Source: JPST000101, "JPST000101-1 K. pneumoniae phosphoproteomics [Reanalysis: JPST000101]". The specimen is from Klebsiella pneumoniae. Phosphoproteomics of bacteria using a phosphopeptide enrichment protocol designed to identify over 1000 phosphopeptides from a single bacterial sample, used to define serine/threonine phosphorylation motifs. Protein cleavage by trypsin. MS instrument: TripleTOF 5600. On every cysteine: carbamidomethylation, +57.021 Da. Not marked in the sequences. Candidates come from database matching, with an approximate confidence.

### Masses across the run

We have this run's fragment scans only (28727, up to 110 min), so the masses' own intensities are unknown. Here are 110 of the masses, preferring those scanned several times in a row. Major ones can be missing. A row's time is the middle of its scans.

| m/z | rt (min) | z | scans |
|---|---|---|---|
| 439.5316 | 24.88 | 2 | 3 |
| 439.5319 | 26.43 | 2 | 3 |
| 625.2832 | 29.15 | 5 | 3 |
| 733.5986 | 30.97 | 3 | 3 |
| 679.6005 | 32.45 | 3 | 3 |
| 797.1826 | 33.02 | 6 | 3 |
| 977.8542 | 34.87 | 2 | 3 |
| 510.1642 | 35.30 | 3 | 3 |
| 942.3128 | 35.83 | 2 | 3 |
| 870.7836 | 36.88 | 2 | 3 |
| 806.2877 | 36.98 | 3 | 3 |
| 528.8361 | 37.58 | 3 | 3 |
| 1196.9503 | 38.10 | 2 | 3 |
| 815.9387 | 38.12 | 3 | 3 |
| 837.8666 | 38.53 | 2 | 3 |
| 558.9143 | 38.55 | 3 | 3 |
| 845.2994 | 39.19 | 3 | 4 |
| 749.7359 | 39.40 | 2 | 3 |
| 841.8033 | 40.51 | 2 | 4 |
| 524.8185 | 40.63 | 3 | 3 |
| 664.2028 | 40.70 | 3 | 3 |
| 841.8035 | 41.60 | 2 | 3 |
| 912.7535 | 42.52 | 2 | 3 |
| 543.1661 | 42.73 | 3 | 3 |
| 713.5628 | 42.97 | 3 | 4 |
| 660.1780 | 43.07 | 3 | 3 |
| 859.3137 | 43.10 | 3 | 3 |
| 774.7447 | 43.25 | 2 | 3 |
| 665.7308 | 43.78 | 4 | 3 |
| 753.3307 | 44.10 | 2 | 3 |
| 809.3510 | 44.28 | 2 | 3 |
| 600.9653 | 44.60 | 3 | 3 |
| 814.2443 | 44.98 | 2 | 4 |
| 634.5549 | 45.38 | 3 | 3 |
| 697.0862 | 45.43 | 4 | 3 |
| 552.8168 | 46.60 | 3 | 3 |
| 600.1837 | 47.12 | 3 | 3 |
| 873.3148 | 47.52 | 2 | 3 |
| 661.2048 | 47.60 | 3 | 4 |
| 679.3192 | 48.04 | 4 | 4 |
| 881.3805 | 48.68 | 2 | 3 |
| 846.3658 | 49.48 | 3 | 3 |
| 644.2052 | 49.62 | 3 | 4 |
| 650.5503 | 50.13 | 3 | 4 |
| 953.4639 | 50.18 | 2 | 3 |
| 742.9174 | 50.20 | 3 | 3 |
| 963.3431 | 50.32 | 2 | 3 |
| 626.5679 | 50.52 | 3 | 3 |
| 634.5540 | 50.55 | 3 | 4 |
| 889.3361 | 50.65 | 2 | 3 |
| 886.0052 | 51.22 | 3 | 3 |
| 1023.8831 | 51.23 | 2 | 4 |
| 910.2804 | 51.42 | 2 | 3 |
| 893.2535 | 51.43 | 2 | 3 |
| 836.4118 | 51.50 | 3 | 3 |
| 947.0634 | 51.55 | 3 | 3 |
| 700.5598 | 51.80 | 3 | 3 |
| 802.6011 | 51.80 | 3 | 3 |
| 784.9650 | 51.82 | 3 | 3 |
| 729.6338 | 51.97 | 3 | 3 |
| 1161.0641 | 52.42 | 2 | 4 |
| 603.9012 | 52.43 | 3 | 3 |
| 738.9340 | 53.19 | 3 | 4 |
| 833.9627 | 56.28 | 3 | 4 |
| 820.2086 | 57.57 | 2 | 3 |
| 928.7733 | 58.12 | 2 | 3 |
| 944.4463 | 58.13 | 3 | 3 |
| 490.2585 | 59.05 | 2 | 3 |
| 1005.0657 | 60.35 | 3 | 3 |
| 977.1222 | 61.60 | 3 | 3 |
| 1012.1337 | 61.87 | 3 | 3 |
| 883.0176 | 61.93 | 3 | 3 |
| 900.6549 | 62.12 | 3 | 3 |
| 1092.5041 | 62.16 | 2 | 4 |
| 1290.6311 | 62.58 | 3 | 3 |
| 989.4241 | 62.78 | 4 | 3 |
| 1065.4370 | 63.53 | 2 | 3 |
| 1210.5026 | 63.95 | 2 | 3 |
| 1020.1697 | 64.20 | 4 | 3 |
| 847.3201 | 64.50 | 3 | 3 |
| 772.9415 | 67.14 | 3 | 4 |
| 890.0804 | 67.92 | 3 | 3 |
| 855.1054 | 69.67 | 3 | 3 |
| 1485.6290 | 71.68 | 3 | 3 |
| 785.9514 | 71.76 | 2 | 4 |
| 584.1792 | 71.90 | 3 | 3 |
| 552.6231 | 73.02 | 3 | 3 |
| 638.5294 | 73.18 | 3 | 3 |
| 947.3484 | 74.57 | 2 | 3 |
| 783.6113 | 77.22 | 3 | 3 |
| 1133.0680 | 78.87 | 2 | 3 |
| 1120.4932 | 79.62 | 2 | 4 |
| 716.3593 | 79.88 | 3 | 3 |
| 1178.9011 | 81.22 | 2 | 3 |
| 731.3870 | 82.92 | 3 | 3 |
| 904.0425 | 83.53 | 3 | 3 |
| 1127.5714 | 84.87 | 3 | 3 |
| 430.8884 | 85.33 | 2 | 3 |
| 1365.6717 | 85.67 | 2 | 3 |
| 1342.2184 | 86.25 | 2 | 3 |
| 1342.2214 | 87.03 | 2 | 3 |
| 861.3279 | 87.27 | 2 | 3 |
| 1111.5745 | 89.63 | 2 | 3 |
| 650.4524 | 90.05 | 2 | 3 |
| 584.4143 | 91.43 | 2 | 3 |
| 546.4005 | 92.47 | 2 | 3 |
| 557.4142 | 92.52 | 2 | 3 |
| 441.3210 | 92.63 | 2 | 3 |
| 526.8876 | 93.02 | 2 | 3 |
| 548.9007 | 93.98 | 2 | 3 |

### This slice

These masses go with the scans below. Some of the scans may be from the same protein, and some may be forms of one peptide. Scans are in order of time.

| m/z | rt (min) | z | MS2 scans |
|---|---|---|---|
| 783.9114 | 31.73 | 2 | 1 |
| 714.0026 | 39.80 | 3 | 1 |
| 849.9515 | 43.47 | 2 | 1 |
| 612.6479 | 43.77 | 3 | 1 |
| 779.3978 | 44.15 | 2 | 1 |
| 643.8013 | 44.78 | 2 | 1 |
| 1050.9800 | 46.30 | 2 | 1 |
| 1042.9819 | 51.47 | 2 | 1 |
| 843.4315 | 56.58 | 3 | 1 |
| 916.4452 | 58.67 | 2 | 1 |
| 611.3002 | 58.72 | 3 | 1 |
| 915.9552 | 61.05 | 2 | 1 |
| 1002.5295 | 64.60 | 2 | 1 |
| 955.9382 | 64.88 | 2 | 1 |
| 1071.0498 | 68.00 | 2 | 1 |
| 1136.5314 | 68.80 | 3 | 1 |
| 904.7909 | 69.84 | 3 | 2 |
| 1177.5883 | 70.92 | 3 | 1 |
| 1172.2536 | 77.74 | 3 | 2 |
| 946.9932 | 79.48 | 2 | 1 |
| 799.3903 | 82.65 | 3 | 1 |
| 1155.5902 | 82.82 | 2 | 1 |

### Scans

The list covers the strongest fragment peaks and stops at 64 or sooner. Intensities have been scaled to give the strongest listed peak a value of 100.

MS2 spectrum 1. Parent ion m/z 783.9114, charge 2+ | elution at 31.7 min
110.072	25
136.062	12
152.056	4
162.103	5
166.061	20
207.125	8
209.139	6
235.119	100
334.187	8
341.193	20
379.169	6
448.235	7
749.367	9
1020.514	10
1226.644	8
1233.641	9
Peak labels:
- y3+, 341.193
- y7+, 749.367
- y10+, 1020.514
- y12+, 1233.641
- b2+, 235.119
- b3+, 334.187
- b4+, 448.235
- b12+, 1226.644
- a2+, 207.125
- Imm-H, 110.072
Best candidate: PHVNVGTIGHVDHGK
Match confidence: strong
Protein: Elongation factor Tu (tufA, A6TEX7)

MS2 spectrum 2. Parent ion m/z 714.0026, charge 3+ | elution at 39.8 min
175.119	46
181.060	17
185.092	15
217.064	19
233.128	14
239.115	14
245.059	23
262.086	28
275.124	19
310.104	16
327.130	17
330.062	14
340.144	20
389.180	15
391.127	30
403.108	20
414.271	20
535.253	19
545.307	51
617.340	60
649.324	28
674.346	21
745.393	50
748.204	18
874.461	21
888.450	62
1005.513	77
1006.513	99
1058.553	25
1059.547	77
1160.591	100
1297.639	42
Peak labels:
- y1+, 175.119
- y4+, 545.307
- y5+, 674.346
- y7+, 874.461
- y9+, 1059.547
- y10+, 1160.591
- y11+, 1297.639
- y11++, 649.324
- b2+, 262.086
- b3+, 391.127
- b2-NH3+, 245.059
- b3-CH4SO+, 327.130
- int(HT), 239.115
- int(HH), 275.124
- int(MAH), 340.144
Best candidate: M[+15.9949]NELMAHHTGQSLEQIER
Match confidence: very strong
Protein: ATP-dependent Clp protease proteolytic subunit (clpP, A0A377W5T5)

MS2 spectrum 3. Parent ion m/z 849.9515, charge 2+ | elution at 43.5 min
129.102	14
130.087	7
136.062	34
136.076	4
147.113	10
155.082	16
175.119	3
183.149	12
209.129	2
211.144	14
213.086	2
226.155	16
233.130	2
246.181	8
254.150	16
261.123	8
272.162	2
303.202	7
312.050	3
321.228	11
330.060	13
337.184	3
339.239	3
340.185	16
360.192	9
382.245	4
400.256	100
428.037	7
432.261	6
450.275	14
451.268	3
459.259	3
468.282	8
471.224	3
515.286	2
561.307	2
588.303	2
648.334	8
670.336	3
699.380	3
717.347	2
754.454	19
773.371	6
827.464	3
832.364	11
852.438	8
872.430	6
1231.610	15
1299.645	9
Peak labels:
- y1+, 147.113
- y2+, 246.181
- y3+, 303.202
- y4+, 400.256
- y5+, 515.286
- y7+, 773.371
- y8+, 872.430
- y11+, 1231.610
- b2+, 226.155
- b3+, 339.239
- b4+, 468.282
- b7+, 827.464
- b11+, 1299.645
- y1-H2O+, 129.102
- y1-NH3+, 130.087
- y4-H2O+, 382.245
- b2-NH3+, 209.129
- b3-H2O+, 321.228
- b4-H2O+, 450.275
- int(PG), 155.082
- int(PL-CO), 183.149
- int(PL), 211.144
- int(DP), 213.086
- int(PY-CO), 233.130
- int(PGV), 254.150
- int(PY), 261.123
- int(PLE), 340.185
- int(PYV), 360.192
- int(PYVV), 459.259
- int(PYVVE), 588.303
- int(PYVVEE), 717.347
- Imm-Y, 136.076
Best candidate: KPLEPYVVEEDPGVK
Match confidence: very strong
Protein: Transaldolase (talA_2, A0A377Y9G1)

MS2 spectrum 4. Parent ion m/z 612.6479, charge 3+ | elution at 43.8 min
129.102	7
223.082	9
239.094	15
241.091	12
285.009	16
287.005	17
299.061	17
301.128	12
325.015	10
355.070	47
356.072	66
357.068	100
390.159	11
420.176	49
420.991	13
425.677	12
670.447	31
Peak labels:
- y6+, 670.447
- b2+, 301.128
- b6++, 390.159
- b7++, 425.677
- y1-H2O+, 129.102
- b3-H2O+, 420.176
Best candidate: HYHPEDATTNPSLLLK
Match confidence: strong
Protein: Transaldolase (talA_2, A0A377Y9G1)

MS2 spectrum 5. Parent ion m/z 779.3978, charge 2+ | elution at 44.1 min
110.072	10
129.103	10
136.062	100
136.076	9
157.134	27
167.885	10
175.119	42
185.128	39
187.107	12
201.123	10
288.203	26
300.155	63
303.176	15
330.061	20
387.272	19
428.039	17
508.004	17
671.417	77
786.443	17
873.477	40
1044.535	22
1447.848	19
Peak labels:
- y1+, 175.119
- y2+, 288.203
- y3+, 387.272
- y6+, 671.417
- y7+, 786.443
- y8+, 873.477
- y10+, 1044.535
- b2+, 185.128
- b3+, 300.155
- a2+, 157.134
Best candidate: ALDVDGNSN[+0.9840]GQVVIR
Match confidence: very strong
Protein: Pectinesterase (G5628_10135, A0A6G4M8F2)

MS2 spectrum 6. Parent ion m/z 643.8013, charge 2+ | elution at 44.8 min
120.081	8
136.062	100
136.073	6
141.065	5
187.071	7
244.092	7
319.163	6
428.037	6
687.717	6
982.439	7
Peak labels:
- y3+, 319.163
- b2+, 187.071
- b3+, 244.092
Best candidate: ADGAYLYDVDGK
Match confidence: strong
Protein: Glutamate-1-semialdehyde 2,1-aminomutase (hemL, A6T4V8)

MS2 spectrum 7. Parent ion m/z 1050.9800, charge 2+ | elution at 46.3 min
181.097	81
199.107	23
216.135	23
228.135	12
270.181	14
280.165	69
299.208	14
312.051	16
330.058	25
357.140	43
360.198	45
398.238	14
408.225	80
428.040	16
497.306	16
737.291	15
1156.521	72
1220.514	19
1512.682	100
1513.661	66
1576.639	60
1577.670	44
Peak labels:
- y3+, 360.198
- y6+, 737.291
- y11+, 1220.514
- y15+, 1576.639
- b3+, 228.135
- y11-CH4SO+, 1156.521
- b5-H2O+, 408.225
- int(PGSD), 357.140
Best candidate: AGVPTVPGSDGPLTDDM[+15.9949]DANR
Match confidence: strong
Protein: Biotin carboxylase (accC, A0AB74GY11)

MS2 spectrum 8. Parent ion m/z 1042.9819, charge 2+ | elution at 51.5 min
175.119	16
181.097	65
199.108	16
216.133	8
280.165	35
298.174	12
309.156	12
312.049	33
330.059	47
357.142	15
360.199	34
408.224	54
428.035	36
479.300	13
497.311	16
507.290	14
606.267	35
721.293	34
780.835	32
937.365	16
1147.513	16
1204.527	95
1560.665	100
Against scan 7, the neutral mass is about 16.00 Da lighter. Recurring here: that scan's y3+. Moved by the same mass: scan 7's y6+ to 721.293, y11+ to 1204.527, y15+ to 1560.665.
Peak labels:
- y1+, 175.119
- y3+, 360.199
- y5+, 606.267
- y6+, 721.293
- y8+, 937.365
- y10+, 1147.513
- y11+, 1204.527
- y15+, 1560.665
- y15++, 780.835
- b5-H2O+, 408.224
- b6-H2O+, 507.290
- int(PT-H2O), 181.097
- int(PT), 199.108
- int(VPT-H2O), 280.165
- int(VPT), 298.174
- int(PGSD), 357.142
Best candidate: AGVPTVPGSDGPLTDDMDANR
Match confidence: strong
Protein: Biotin carboxylase (accC, A0AB74GY11)

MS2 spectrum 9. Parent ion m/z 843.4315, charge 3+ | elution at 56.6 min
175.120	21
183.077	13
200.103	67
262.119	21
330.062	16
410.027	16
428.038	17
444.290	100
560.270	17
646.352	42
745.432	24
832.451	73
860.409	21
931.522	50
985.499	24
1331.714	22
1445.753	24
Peak labels:
- y1+, 175.120
- y4+, 444.290
- y6+, 646.352
- y7+, 745.432
- y8+, 832.451
- y9+, 931.522
- y13+, 1331.714
- y14+, 1445.753
- b2+, 200.103
- b19++, 985.499
- b2-NH3+, 183.077
- int(FN), 262.119
Best candidate: AQFNVVSEAHNEGTIVSVSDGVIR
Match confidence: strong
Protein: ATP synthase subunit alpha (atpA, A6TG38)

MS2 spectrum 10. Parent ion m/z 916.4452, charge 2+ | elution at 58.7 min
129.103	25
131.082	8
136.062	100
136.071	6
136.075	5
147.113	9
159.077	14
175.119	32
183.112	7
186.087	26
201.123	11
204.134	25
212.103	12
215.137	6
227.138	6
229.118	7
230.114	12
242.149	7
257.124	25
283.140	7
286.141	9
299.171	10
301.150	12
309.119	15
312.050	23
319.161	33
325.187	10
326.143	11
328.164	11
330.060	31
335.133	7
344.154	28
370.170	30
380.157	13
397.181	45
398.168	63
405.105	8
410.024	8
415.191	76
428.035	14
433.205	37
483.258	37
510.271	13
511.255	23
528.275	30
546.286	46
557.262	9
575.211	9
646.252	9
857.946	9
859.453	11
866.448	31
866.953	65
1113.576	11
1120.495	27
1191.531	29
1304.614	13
Peak labels:
- y1+, 147.113
- y2+, 204.134
- y3+, 319.161
- y4+, 433.205
- y5+, 546.286
- y10+, 1120.495
- y11+, 1191.531
- y12+, 1304.614
- b2+, 159.077
- b3+, 230.114
- b4+, 344.154
- b5+, 415.191
- b6+, 528.275
- y1-H2O+, 129.103
- y3-H2O+, 301.150
- b3-H2O+, 212.103
- b4-H2O+, 326.143
- b5-H2O+, 397.181
- b5-NH3+, 398.168
- b6-H2O+, 510.271
- b6-NH3+, 511.255
- a2+, 131.082
- int(AN), 186.087
- int(EV-CO), 201.123
- int(EV), 229.118
- int(AAN), 257.124
- int(NAI), 299.171
- int(AANA), 328.164
- int(CDE), 405.105
Best candidate: SAANAIIAACDEVLNN[+0.9840]GK
Match confidence: very strong
Protein: Aspartate ammonia-lyase (aspA, A0A332NQ50)

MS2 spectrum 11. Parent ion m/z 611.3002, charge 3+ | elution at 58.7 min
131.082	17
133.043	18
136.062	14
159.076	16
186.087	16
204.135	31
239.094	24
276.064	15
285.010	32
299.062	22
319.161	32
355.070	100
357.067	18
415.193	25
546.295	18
Peak labels:
- y2+, 204.135
- y3+, 319.161
- b4+, 546.295
Best candidate: FIERADGAYLYDVDGK
Match confidence: weak
Protein: Glutamate-1-semialdehyde 2,1-aminomutase (hemL, A6T4V8), if the peptide is right

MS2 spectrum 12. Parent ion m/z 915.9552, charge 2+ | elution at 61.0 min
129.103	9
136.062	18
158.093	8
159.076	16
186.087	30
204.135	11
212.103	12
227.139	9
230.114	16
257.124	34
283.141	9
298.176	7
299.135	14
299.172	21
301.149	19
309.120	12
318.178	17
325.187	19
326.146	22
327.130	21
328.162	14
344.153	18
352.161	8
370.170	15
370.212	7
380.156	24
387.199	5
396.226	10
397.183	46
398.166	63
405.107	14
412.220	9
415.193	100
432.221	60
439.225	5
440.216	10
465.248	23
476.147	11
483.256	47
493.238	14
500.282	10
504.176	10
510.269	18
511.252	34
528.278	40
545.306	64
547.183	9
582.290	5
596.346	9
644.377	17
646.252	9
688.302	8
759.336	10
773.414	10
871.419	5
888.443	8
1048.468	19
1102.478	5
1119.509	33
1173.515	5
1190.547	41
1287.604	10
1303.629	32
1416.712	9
Relative to scan 10, this peptide measures about 0.98 Da lighter. The peaks in common include that scan's b2+, b3+, b4+, b5+, b6+ and y2+. Moved by the same mass: scan 10's y3+ to 318.178, y4+ to 432.221, y5+ to 545.306, y10+ to 1119.509, y11+ to 1190.547.
Peak labels:
- y2+, 204.135
- y3+, 318.178
- y4+, 432.221
- y5+, 545.306
- y6+, 644.377
- y7+, 773.414
- y8+, 888.443
- y9+, 1048.468
- y10+, 1119.509
- y11+, 1190.547
- y12+, 1303.629
- y13+, 1416.712
- b2+, 159.076
- b3+, 230.114
- b4+, 344.153
- b5+, 415.193
- b6+, 528.278
- y1-H2O+, 129.103
- y3-NH3+, 301.149
- y8-NH3+, 871.419
- y10-NH3+, 1102.478
- y11-NH3+, 1173.515
- b3-H2O+, 212.103
- b4-H2O+, 326.146
- b4-NH3+, 327.130
- b5-H2O+, 397.183
- b5-NH3+, 398.166
- b6-H2O+, 510.269
- b6-NH3+, 511.252
- a5+, 387.199
- a6+, 500.282
- int(AN-CO), 158.093
- int(AN), 186.087
- int(AAN), 257.124
- int(NAI), 299.172
- int(AANA), 328.162
- int(CDE), 405.107
- int(ACDE), 476.147
- int(CDEV), 504.176
Best candidate: SAANAIIAACDEVLNNGK
Match confidence: very strong
Protein: Aspartate ammonia-lyase (aspA, A0A332NQ50)

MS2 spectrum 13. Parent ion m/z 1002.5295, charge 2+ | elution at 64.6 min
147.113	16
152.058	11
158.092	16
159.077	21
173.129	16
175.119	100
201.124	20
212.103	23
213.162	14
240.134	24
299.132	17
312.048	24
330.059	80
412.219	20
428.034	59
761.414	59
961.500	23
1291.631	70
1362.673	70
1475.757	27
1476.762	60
Peak labels:
- y1+, 175.119
- y7+, 761.414
- y9+, 961.500
- y12+, 1291.631
- y13+, 1362.673
- y14+, 1475.757
- b2+, 159.077
- y1-NH3+, 158.092
- b3-H2O+, 212.103
- b4-H2O+, 299.132
- b5-H2O+, 412.219
- int(SL-CO), 173.129
- int(SL), 201.124
- int(LV), 213.162
Best candidate: ASASLVLAGCIAEGTTIVDR
Match confidence: strong
Protein: UDP-N-acetylglucosamine 1-carboxyvinyltransferase (murA, A6TEK8)

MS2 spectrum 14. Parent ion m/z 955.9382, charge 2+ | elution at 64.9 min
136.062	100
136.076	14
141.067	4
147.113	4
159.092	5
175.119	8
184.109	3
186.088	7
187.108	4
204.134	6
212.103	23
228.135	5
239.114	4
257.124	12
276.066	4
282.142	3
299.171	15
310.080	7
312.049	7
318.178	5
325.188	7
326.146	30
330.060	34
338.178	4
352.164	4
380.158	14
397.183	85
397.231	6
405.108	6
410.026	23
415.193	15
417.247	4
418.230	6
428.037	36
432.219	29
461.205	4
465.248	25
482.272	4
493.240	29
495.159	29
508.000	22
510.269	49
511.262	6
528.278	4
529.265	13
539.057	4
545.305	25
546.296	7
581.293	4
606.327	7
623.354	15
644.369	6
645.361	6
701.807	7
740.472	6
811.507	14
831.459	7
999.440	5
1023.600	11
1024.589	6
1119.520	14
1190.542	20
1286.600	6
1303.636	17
Relative to scan 12, the neutral mass is about 79.97 Da heavier. Shared peaks include scan 12's y2+, y3+, y4+, y5+, y6+, y10+, y11+ and y12+. Shifted by that mass: scan 12's b3+ to 310.080, b5+ to 495.159.
Peak labels:
- y1+, 147.113
- y2+, 204.134
- y3+, 318.178
- y4+, 432.219
- y5+, 545.305
- y6+, 644.369
- y10+, 1119.520
- y11+, 1190.542
- y12+, 1303.636
- b3+, 310.080
- b5+, 495.159
- y2-NH3+, 187.108
- y4-NH3+, 415.193
- y5-NH3+, 528.278
- y12-NH3+, 1286.600
- b2-H3PO4+, 141.067
- b3-H3PO4+, 212.103
- b4-H3PO4+, 326.146
- b5-H3PO4+, 397.183
- b6-H3PO4+, 510.269
- b7-H3PO4+, 623.354
- int(AN), 186.088
- int(LN), 228.135
- int(AAN), 257.124
- int(CD), 276.066
- int(NAI), 299.171
- int(CDE), 405.108
Best candidate: S[+79.9663]AANAIIAACDEVLNNGK
Match confidence: very strong
Protein: Aspartate ammonia-lyase (aspA, A0A332NQ50)

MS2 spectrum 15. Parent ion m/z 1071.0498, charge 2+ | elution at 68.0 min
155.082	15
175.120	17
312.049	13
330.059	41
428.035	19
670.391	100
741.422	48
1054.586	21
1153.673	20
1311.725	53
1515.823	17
Peak labels:
- y1+, 175.120
- y6+, 670.391
- y7+, 741.422
- y10+, 1054.586
- y11+, 1153.673
- y13+, 1311.725
- y15+, 1515.823
- b2+, 155.082
Best candidate: GPLENDGFSAVEAIAPGVIER
Match confidence: strong
Protein: ATP synthase subunit alpha (atpA, A6TG38)

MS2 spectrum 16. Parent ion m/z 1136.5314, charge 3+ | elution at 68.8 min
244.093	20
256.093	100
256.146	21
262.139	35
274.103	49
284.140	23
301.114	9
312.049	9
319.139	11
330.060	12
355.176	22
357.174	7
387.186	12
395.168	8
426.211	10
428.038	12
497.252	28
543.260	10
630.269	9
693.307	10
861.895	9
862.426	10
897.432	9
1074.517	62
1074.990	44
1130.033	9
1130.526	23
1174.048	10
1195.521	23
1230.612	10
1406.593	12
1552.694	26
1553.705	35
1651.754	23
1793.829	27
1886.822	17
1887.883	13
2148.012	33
Peak labels:
- y2+, 262.139
- y7+, 693.307
- y12+, 1195.521
- y16+, 1552.694
- y17+, 1651.754
- y18++, 861.895
- y19+, 1793.829
- y19++, 897.432
- y22+, 2148.012
- y22++, 1074.517
- y24++, 1174.048
- y25++, 1230.612
- b3+, 274.103
- b4+, 387.186
- b6+, 630.269
- y8-H2O++, 395.168
- y23-NH3++, 1130.033
- b3-H2O+, 256.093
- precursor-H2O+++, 1130.526
- int(NE), 244.093
- int(PW-CO), 256.146
- int(PW), 284.140
- int(NEG), 301.114
- int(GFN), 319.139
- int(PWA), 355.176
- int(INE), 357.174
- int(PWAA), 426.211
- int(PWAAA), 497.252
- y16+ 13C, 1553.705
Best candidate: DSAINEGFNIAQPWAAAVGSGRPFSGNTGSADDK
Match confidence: strong
Protein: Pectinesterase (G5628_10135, A0A6G4M8F2)

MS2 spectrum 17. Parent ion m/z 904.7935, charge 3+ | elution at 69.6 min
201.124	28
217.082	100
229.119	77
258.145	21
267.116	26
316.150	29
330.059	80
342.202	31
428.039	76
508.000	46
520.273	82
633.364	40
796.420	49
Peak labels:
- y5+, 520.273
- y7+, 796.420
- b2+, 217.082
- b3+, 316.150
- int(IS), 201.124
- int(EV), 229.119
- int(IVE), 342.202
Best candidate: SEVVEGVIVEEGSVISM[+15.9949]GVYLGQSTK
Match confidence: weak
Protein: 2,3,4,5-tetrahydropyridine-2,6-dicarboxylate N-succinyltransferase (dapD, A6T4W8), if the peptide is right

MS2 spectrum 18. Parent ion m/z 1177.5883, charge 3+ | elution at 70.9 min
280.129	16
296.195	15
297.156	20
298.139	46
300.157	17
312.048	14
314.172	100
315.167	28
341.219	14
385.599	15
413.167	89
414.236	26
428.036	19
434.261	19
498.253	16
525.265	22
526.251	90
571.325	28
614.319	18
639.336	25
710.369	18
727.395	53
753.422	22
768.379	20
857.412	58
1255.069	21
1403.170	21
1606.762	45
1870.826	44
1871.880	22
Peak labels:
- y4+, 434.261
- y5+, 571.325
- y17+, 1870.826
- y23++, 1255.069
- b3+, 314.172
- b6+, 614.319
- b7+, 727.395
- y7-CH4SO+, 753.422
- y15-CH4SO+, 1606.762
- b7-NH3+, 710.369
- int(PAE-H2O), 280.129
- int(PVV), 296.195
- int(SNL-H2O), 297.156
- int(PAE), 298.139
- int(AEV), 300.157
- int(SNL), 315.167
- int(PAED), 413.167
- int(VSNL), 414.236
- int(PAEDL), 526.251
- int(PAEDLI), 639.336
Best candidate: LAEVSNLPVVPAEDLIEATSDCGAYVM[+15.9949]VHSSLK
Match confidence: weak
Protein: Aspartate ammonia-lyase (aspA, A0A332NQ50), if the peptide is right

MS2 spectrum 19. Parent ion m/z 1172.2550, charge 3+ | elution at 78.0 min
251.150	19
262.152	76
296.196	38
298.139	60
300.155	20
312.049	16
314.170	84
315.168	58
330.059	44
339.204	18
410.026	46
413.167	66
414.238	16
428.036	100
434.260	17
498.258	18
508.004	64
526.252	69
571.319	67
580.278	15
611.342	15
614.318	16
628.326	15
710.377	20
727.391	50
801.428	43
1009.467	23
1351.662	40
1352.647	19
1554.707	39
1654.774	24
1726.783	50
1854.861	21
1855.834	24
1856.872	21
Peak labels:
- y4+, 434.260
- y5+, 571.319
- y7+, 801.428
- y12+, 1351.662
- y15+, 1654.774
- y17+, 1854.861
- b3+, 314.170
- b6+, 614.318
- b7+, 727.391
- b7-NH3+, 710.377
- int(PVV), 296.196
- int(PAE), 298.139
- int(AEV), 300.155
- int(SNL), 315.168
- int(PAED), 413.167
- int(PAEDL), 526.252
Best candidate: LAEVSNLPVVPAEDLIEATSDCGAYVMVHSSLK
Match confidence: strong
Protein: Aspartate ammonia-lyase (aspA, A0A332NQ50)

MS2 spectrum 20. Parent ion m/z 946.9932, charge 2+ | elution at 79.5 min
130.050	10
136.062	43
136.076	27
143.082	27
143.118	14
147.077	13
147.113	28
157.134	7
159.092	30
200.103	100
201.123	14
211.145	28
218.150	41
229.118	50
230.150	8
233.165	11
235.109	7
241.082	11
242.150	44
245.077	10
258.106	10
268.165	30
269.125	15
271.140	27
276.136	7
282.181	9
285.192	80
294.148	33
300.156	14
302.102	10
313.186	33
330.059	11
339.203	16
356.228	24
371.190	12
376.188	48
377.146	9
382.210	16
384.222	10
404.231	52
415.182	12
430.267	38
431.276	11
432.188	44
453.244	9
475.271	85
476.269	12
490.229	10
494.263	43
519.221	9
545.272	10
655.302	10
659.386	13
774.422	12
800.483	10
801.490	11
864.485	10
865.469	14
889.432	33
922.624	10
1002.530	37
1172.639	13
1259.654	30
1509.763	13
Peak labels:
- y1+, 147.113
- y2+, 218.150
- y3+, 404.231
- y4+, 475.271
- y6+, 659.386
- y7+, 774.422
- y8+, 889.432
- y9+, 1002.530
- y11+, 1172.639
- y12+, 1259.654
- y14+, 1509.763
- b2+, 143.082
- b3+, 200.103
- b4+, 313.186
- b5+, 384.222
- y2-NH3+, 201.123
- b6-H2O+, 453.244
- a4+, 285.192
- a5+, 356.228
- int(ID), 229.118
- int(AGL), 242.150
- int(DAI), 300.156
- int(DAIA), 371.190
- int(IDDA), 415.182
- Imm-Y, 136.076
- Imm-W, 159.092
Best candidate: AAGLASYSGLIDDAIAWAK
Match confidence: very strong
Protein: Transaldolase (talA_2, A0A377Y9G1)

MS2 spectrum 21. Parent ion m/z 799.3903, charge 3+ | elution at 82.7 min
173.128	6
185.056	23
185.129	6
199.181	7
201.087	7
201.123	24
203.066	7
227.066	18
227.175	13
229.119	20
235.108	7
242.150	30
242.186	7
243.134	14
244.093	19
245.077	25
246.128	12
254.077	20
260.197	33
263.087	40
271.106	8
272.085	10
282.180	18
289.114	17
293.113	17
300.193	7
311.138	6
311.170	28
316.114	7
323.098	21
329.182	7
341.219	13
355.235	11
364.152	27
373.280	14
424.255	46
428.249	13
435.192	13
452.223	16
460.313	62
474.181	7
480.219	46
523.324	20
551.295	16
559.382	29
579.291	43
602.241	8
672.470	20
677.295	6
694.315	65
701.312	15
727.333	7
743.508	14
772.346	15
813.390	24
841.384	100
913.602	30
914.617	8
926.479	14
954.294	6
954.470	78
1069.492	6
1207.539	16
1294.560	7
Peak labels:
- y2+, 260.197
- y3+, 373.280
- y4+, 460.313
- y5+, 559.382
- y6+, 672.470
- y7+, 743.508
- y9+, 913.602
- b2+, 229.119
- b4+, 480.219
- b5+, 579.291
- b6+, 694.315
- b7+, 841.384
- b8+, 954.470
- b9+, 1069.492
- y2-H2O+, 242.186
- b6-NH3+, 677.295
- a2+, 201.123
- a4+, 452.223
- a5+, 551.295
- a7+, 813.390
- a8+, 926.479
- int(DS-H2O), 185.056
- int(AL), 185.129
- int(IL-CO), 199.181
- int(DS), 203.066
- int(IL), 227.175
- int(LGA), 242.150
- int(LVS-H2O), 282.180
- int(LVS), 300.193
- int(GALV), 341.219
- int(LGAL), 355.235
Best candidate: DLNHVDFIDSS[+79.9663]CLGALVSILK
Match confidence: weak
Other contenders: DLNHVDFIDS[+79.9663]SCLGALVSILK (weak)
Protein: Anti-sigma factor antagonist (NCTC9617_01565, A0A378F4P9)

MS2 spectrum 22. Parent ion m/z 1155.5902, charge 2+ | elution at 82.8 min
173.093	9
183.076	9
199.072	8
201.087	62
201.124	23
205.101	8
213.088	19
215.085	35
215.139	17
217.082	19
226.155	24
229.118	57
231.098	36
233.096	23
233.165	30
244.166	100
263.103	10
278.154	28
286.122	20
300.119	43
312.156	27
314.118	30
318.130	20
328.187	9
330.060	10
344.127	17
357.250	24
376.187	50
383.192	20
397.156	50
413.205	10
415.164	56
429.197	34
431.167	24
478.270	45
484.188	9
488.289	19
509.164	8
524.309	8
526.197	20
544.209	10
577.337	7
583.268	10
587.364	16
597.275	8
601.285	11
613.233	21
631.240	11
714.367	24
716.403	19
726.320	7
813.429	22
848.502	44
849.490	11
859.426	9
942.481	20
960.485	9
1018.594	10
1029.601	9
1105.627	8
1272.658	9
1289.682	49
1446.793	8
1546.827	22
Peak labels: nothing assigned
Best candidate: unassigned

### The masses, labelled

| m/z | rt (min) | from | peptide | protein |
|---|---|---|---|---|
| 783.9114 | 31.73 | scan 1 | PHVNVGTIGHVDHGK | tufA |
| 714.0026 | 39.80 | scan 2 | M[+15.9949]NELMAHHTGQSLEQIER | clpP |
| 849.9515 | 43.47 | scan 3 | KPLEPYVVEEDPGVK | Transaldolase (A0A377Y9G1) |
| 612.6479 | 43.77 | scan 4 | HYHPEDATTNPSLLLK | Transaldolase (A0A377Y9G1) |
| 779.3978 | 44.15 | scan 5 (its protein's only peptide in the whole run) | ALDVDGNSN[+0.9840]GQVVIR | Pectinesterase (A0A6G4M8F2) (rests on one peptide) |
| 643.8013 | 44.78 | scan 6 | ADGAYLYDVDGK | hemL |
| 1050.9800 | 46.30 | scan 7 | AGVPTVPGSDGPLTDDM[+15.9949]DANR | accC |
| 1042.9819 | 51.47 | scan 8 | AGVPTVPGSDGPLTDDMDANR | accC |
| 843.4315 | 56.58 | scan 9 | AQFNVVSEAHNEGTIVSVSDGVIR | atpA |
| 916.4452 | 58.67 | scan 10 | SAANAIIAACDEVLNN[+0.9840]GK | aspA |
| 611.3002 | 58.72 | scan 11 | FIERADGAYLYDVDGK (uncertain) | hemL, if the peptide is right |
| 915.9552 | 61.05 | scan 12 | SAANAIIAACDEVLNNGK | aspA |
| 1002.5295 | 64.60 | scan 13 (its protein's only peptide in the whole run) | ASASLVLAGCIAEGTTIVDR | murA (rests on one peptide) |
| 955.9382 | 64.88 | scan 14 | S[+79.9663]AANAIIAACDEVLNNGK | aspA |
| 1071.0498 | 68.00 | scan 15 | GPLENDGFSAVEAIAPGVIER | atpA |
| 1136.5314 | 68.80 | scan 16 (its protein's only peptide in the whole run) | DSAINEGFNIAQPWAAAVGSGRPFSGNTGSADDK | Pectinesterase (A0A6G4M8F2) (rests on one peptide) |
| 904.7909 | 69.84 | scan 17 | SEVVEGVIVEEGSVISM[+15.9949]GVYLGQSTK (uncertain) | dapD, if the peptide is right |
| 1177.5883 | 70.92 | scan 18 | LAEVSNLPVVPAEDLIEATSDCGAYVM[+15.9949]VHSSLK (uncertain) | aspA, if the peptide is right |
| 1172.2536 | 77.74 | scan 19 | LAEVSNLPVVPAEDLIEATSDCGAYVMVHSSLK | aspA |
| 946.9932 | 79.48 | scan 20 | AAGLASYSGLIDDAIAWAK | Transaldolase (A0A377Y9G1) |
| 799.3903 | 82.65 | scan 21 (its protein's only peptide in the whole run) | DLNHVDFIDSS[+79.9663]CLGALVSILK (site uncertain) | Anti-sigma factor antagonist (A0A378F4P9) (rests on one peptide) |
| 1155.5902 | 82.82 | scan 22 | no label | - |

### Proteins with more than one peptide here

- Scans 3, 4 and 20: 3 peptides of Transaldolase (talA_2, A0A377Y9G1). These scans cover residues 25-59 and 189-203 of its 318 residues.
- Scans 5 and 16: 2 peptides of Pectinesterase (G5628_10135, A0A6G4M8F2). These scans cover residues 346-394 of its 427 residues.
- Scans 9 and 15: 2 peptides of ATP synthase subunit alpha (atpA, A6TG38). These scans cover residues 17-40 and 119-139 of its 513 residues.
- Scans 10, 12, 14 and 19: 2 peptides of Aspartate ammonia-lyase (aspA, A0A332NQ50). These scans cover residues 71-88 and 253-285 of its 478 residues. Scan 18 may belong here too.